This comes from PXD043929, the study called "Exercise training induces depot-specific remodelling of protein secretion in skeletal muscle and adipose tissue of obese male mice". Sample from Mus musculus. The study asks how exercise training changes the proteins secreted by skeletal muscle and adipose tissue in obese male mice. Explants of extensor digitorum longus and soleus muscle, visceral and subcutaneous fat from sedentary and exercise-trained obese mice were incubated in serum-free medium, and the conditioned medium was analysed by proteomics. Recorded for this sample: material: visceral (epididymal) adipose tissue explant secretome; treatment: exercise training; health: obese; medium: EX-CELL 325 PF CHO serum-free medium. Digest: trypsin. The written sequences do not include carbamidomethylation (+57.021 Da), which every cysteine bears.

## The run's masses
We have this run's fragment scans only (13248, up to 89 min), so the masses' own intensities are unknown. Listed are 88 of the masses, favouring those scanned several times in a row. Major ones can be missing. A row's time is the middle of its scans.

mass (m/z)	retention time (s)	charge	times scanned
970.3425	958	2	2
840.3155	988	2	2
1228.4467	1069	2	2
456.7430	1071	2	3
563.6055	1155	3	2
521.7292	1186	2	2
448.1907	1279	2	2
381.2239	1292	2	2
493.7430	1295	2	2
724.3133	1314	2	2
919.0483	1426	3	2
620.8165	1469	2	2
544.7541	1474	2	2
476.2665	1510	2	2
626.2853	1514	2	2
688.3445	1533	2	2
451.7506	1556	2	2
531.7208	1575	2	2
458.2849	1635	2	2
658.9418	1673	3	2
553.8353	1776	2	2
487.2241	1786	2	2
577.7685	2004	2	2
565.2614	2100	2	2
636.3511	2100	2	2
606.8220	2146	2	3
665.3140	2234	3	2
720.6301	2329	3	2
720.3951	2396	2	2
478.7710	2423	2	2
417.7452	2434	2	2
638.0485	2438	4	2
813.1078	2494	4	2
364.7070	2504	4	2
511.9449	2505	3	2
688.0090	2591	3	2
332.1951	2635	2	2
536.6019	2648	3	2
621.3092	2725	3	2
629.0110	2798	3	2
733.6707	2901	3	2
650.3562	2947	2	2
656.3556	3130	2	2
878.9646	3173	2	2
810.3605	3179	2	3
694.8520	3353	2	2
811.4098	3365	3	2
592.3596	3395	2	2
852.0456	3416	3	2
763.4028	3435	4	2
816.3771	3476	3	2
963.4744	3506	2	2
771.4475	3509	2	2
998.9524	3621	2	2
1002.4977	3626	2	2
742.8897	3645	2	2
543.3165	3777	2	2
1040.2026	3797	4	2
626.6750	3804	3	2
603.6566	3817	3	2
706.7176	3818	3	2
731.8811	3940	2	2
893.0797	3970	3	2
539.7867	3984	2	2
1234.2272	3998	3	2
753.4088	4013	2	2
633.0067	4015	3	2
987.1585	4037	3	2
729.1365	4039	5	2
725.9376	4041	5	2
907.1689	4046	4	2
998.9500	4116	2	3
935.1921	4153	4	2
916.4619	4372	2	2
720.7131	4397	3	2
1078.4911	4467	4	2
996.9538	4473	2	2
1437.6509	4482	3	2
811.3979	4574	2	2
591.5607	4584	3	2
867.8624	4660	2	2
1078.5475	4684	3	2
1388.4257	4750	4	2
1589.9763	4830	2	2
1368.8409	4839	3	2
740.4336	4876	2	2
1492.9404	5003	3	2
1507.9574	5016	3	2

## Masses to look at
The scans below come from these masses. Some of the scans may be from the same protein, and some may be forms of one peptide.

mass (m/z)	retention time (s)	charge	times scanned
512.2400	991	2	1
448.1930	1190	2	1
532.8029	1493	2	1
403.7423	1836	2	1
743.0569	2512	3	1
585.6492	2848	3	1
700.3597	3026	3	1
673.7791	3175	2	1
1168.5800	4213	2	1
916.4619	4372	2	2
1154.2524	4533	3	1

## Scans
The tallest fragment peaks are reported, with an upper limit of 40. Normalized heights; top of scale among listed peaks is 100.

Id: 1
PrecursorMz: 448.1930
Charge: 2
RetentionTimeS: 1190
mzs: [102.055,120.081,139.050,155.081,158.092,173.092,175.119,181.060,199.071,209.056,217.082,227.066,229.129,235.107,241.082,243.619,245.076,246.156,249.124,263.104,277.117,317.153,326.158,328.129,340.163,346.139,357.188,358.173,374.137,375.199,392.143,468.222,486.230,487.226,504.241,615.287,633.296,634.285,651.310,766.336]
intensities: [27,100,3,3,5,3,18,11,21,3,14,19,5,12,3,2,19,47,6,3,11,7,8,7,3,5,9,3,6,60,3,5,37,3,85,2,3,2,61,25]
Labelled peaks: a1 102.055, F immonium 120.081, y1-NH3 158.092, y1 175.119, a2 217.082, b2-H2O 227.066, y2-NH3 229.129, internal DF-CO 235.107, y4-H2O++ 243.619, b2 245.076, y2 246.156, internal FE-CO 249.124, internal DF 263.104, internal FE 277.117, y5-H2O++ 317.153, y5++ 326.158, y3-H2O 357.188, y3-NH3 358.173, b3-H2O 374.137, y3 375.199, b3 392.143, y4-H2O 486.230, y4 504.241, y5-H2O 633.296, y5-NH3 634.285, y5 651.310, y6 766.336
Candidate sequences:
1. EDFEEAR (prob. 99%)

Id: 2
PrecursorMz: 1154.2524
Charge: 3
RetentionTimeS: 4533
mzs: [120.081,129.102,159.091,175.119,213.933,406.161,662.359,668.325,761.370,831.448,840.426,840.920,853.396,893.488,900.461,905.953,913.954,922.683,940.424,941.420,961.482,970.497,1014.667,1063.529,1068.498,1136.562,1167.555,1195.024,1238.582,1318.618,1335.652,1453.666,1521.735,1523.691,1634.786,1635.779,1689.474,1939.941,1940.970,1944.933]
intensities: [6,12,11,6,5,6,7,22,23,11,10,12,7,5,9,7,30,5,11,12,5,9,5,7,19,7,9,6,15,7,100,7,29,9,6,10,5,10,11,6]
Labelled peaks: F immonium 120.081, W immonium 159.091, y1 175.119, y12++ 668.325, y13++ 761.370, b7 831.448, b14++ 840.426, b14++ 13C 840.920, y7 853.396, b8-H2O 900.461, b15++ 913.954, y8 940.424, y8 13C 941.420, b16-H2O++ 961.482, b16++ 970.497, b17++ 1063.529, y9 1068.498, y10 1167.555, y11 1238.582, y12-NH3 1318.618, y12 1335.652, y13 1521.735, y14 1634.786, y14 13C 1635.779
Candidate sequences:
1. KVFIEDVSKEFVEEFIWPAVQSSALYEDR (prob. 90%)

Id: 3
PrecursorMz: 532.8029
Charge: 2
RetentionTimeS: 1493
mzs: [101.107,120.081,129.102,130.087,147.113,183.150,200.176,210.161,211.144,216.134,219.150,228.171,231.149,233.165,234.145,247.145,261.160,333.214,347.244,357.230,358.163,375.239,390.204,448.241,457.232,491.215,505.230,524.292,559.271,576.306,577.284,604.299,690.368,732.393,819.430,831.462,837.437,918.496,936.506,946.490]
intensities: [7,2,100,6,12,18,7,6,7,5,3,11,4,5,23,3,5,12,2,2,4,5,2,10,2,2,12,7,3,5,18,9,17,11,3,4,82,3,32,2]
Labelled peaks: a1 101.107, F immonium 120.081, y1-H2O 129.102, y1-NH3 130.087, y1 147.113, a2 200.176, b2-H2O 210.161, b2-NH3 211.144, y2-H2O 216.134, internal VF-CO 219.150, b2 228.171, internal FI-CO 233.165, y2 234.145, internal VF 247.145, internal FI 261.160, y3 333.214, a3 347.244, b3-H2O 357.230, internal IED 358.163, b3 375.239, internal FIE 390.204, y4 448.241, internal IEDV 457.232, internal FIED 505.230, prec-NH3++ 524.292, y5-H2O 559.271, y5 577.284, y6 690.368, b6 732.393, y7-H2O 819.430, b7 831.462, y7 837.437, b8 918.496, y8 936.506
Candidate sequences:
1. KVFIEDVSK (prob. 99%)

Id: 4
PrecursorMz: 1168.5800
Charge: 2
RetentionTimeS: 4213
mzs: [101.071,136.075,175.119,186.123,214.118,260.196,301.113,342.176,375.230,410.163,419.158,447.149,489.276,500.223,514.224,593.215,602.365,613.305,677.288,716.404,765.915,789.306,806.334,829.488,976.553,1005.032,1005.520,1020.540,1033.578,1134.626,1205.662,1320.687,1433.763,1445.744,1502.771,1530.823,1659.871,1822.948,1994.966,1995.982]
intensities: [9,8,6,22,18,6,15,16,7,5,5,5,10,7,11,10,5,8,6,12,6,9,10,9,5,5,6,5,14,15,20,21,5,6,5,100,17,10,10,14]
Labelled peaks: Q immonium 101.071, Y immonium 136.075, y1 175.119, a2 186.123, b2 214.118, internal QGD 301.113, b3 342.176, y3 375.230, y4 489.276, b5 514.224, y5 602.365, b6 677.288, y6 716.404, y14++ 765.915, b7-NH3 789.306, b7 806.334, y7 829.488, y8 976.553, y9 1033.578, y10 1134.626, y11 1205.662, y12 1320.687, y13 1433.763, y14 1530.823, y15 1659.871, y16 1822.948, y18 1994.966, y18 13C 1995.982
Candidate sequences:
1. NVQGDYEPIDATGFININSLR (prob. 99%)

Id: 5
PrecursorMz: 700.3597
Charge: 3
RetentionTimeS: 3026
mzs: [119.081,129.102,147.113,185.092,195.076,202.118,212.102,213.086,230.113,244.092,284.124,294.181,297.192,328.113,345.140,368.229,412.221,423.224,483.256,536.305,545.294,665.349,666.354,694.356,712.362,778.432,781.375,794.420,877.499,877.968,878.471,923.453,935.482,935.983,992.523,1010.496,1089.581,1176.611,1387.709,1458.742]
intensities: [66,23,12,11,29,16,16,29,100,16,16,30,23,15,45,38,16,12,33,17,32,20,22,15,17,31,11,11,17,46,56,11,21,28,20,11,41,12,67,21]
Labelled peaks: y1-H2O 129.102, y1 147.113, internal SP 185.092, a2 202.118, b2-H2O 212.102, b2-NH3 213.086, b2 230.113, internal QD 244.092, internal DPA 284.124, y2 294.181, internal PAK 297.192, b3-NH3 328.113, b3 345.140, internal PAKA 368.229, internal DPAK 412.221, y3 423.224, y4 536.305, y9++ 545.294, y5 665.349, y12++ 694.356, b7 712.362, y6 778.432, y7 877.499, y16++ 877.968, y16++ 13C 878.471, b9 923.453, y17++ 935.482, y17++ 13C 935.983, y8 992.523, b10 1010.496, y9 1089.581, y10 1176.611, y12 1387.709, y13 1458.742
Candidate sequences:
1. TQDPAKAPNSPDVLEIEFK (prob. 99%)

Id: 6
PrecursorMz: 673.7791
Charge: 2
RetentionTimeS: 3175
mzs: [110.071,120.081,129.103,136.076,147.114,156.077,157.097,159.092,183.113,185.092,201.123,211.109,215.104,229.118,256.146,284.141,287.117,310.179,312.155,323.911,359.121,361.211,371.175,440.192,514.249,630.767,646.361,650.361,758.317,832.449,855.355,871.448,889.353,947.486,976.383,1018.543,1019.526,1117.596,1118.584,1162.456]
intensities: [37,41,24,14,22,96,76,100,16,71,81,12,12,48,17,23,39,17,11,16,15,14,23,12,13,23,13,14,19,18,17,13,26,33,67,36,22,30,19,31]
Labelled peaks: H immonium 110.071, y1 156.077, a2 157.097, W immonium 159.092, b2 185.092, internal PW-CO 256.146, internal PW 284.141, y2 287.117, internal DEN 359.121, b3 371.175, b4-H2O 440.192, y4 514.249, y6 758.317, y7 889.353, y8 976.383, y9 1162.456
Candidate sequences:
1. SPWSMDENLMH (prob. 99%)

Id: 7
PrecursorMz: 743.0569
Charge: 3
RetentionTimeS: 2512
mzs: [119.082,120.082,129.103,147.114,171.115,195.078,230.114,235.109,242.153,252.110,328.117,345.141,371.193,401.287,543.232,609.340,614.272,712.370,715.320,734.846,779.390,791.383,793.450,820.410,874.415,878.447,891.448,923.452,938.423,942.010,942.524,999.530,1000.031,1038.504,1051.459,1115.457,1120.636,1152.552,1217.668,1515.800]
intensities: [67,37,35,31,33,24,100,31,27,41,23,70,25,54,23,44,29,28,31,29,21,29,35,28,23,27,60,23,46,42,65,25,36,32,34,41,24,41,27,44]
Compared with scan 5, the neutral mass is about 128.09 Da heavier. The peaks in common include scan 5's b2, b3, b7, b9 and y1. Moved by the same mass, divided by the ion's charge: that scan's y5 to 793.450 (y6 here), y8 to 1120.636 (y9 here), y9 to 1217.668 (y10 here), y9++ to 609.340 (y10++ here), y12 to 1515.800 (y13 here).
Labelled peaks: F immonium 120.082, y1-H2O 129.103, y1 147.114, b2 230.114, b3-NH3 328.117, b3 345.141, y10++ 609.340, b7 712.370, y6 793.450, b9 923.452, y17++ 942.010, y18++ 999.530, y18++ 13C 1000.031, y9 1120.636, y10 1217.668, y13 1515.800
Candidate sequences:
1. TQDPAKAPNSPDVLEIEFKK (prob. 90%)

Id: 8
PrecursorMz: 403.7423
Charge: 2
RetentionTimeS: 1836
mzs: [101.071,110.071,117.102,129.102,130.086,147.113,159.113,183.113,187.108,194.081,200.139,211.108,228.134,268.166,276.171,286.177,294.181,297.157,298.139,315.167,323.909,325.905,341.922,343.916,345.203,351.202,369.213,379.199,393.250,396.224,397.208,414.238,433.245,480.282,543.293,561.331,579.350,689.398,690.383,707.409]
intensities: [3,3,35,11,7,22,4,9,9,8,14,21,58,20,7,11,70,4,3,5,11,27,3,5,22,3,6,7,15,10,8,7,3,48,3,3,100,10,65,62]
Labelled peaks: Q immonium 101.071, y1-H2O 129.102, y1-NH3 130.086, y1 147.113, internal VS-CO 159.113, internal VS 187.108, a2 200.139, b2-NH3 211.108, b2 228.134, internal VSV-H2O 268.166, y2-H2O 276.171, internal VSV 286.177, y2 294.181, internal QVS-H2O 297.157, internal QVS 315.167, y6-H2O++ 345.203, y3 393.250, b4-H2O 396.224, b4-NH3 397.208, b4 414.238, internal VSVF 433.245, y4 480.282, y5 579.350, y6-H2O 689.398, y6-NH3 690.383, y6 707.409
Candidate sequences:
1. VQVSVFK (prob. 99%)

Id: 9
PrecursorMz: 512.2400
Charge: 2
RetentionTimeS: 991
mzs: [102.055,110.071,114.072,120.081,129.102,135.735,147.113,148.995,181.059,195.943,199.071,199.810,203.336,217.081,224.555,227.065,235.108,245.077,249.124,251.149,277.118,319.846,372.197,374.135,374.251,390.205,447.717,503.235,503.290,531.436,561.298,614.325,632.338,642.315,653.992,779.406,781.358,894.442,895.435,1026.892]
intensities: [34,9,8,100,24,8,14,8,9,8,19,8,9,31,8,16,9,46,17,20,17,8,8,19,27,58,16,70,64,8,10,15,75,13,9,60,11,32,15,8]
Compared with scan 1, this peptide measures about 128.09 Da heavier. The peaks in common include that scan's b2. Moved by the same mass, divided by the ion's charge: that scan's y2 to 374.251 (y3 here), y3 to 503.290 (y4 here), y4 to 632.338 (y5 here), y5 to 779.406 (y6 here), y5++ to 390.205 (y6++ here).
Labelled peaks: a1 102.055, F immonium 120.081, y1-H2O 129.102, y1 147.113, a2 217.081, b2-H2O 227.065, b2 245.077, internal FE-CO 249.124, internal FE 277.118, b3-H2O 374.135, y3 374.251, y6++ 390.205, y7++ 447.717, prec-H2O++ 503.235, y4 503.290, y5-H2O 614.325, y5 632.338, y6 779.406, y7 894.442
Candidate sequences:
1. EDFEEARK (prob. 99%)

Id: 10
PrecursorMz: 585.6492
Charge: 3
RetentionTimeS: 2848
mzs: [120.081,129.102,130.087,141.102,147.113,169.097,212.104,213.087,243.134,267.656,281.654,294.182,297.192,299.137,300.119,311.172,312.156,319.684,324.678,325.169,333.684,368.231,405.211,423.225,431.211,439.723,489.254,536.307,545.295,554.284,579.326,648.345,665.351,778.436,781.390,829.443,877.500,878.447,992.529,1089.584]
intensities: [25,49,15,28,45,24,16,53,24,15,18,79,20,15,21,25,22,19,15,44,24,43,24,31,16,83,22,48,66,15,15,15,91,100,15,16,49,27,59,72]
Compared with scan 5, the neutral mass is about 344.13 Da lighter. Shared peaks include scan 5's y3, y4, y5, y6, y7, y8, y9 and y9++. Shifted by that mass: scan 5's b7 to 368.231 (b4 here), b9 to 579.326 (b6 here).
Labelled peaks: F immonium 120.081, y1-H2O 129.102, y1-NH3 130.087, a2 141.102, y1 147.113, b2 169.097, internal PN 212.104, internal PD 213.087, internal LE 243.134, b6-NH3++ 281.654, y2 294.182, b3 297.192, internal PNS 299.137, internal SPD 300.119, internal PDV 312.156, b7-H2O++ 324.678, b7-NH3++ 325.169, b7++ 333.684, b4 368.231, y3-H2O 405.211, y3 423.225, b9-NH3++ 431.211, b9++ 439.723, b10++ 489.254, y4 536.307, y9++ 545.295, internal PDVLE 554.284, b6 579.326, b7-H2O 648.345, y5 665.351, y6 778.436, y15++ 829.443, y7 877.500, y8 992.529, y9 1089.584
Candidate sequences:
1. PAKAPNSPDVLEIEFK (prob. 99%)

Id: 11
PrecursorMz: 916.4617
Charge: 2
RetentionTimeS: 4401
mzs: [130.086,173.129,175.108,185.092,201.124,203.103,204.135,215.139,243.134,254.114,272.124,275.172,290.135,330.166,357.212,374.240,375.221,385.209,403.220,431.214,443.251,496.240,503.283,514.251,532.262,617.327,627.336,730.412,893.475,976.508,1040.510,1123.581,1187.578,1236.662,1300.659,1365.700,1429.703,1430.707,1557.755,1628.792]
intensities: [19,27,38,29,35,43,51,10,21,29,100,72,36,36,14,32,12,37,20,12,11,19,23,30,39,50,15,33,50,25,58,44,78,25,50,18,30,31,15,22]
Labelled peaks: y1-NH3 130.086, internal SL-CO 173.129, a2 175.108, b2-H2O 185.092, internal SL 201.124, b2 203.103, y2 204.135, internal LE-CO 215.139, internal LE 243.134, b3-H2O 272.124, y3 275.172, b3 290.135, internal SLE 330.166, y4-NH3 357.212, y4 374.240, b4-H2O 385.209, b4 403.220, internal TSLE 431.214, internal SLEL 443.251, y5 503.283, b5-H2O 514.251, b5 532.262, y6 617.327, b6-H2O 627.336, y7 730.412, y8 893.475, y9-CH4SO 976.508, y9 1040.510, y10-CH4SO 1123.581, y10 1187.578, y11-CH4SO 1236.662, y11 1300.659, y12-CH4SO 1365.700, y12 1429.703, y12 13C 1430.707, b13 1557.755, b14 1628.792
Candidate sequences:
1. TTSLELFM(+15.99)YLNEVAGK (prob. 99%)

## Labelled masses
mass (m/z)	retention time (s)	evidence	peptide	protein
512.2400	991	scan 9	EDFEEARK	Ass1
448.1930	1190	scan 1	EDFEEAR	Ass1
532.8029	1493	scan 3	KVFIEDVSK	Ass1
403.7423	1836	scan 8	VQVSVFK	Ass1
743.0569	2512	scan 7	TQDPAKAPNSPDVLEIEFKK	Ass1
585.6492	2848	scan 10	PAKAPNSPDVLEIEFK	Ass1
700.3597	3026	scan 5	TQDPAKAPNSPDVLEIEFK	Ass1
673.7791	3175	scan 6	SPWSMDENLMH	Ass1
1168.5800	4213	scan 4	NVQGDYEPIDATGFININSLR	Ass1
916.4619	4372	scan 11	TTSLELFM(+15.99)YLNEVAGK	Ass1
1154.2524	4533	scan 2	KVFIEDVSKEFVEEFIWPAVQSSALYEDR	Ass1

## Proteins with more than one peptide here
- Scans 1, 2, 3, 4, 5, 6, 7, 8, 9, 10 and 11: 11 peptides of Argininosuccinate synthase (Ass1, P16460). These scans cover residues 42-49, 58-86, 177-187, 210-229, 245-260, 349-355 and 378-398 of its 412 residues.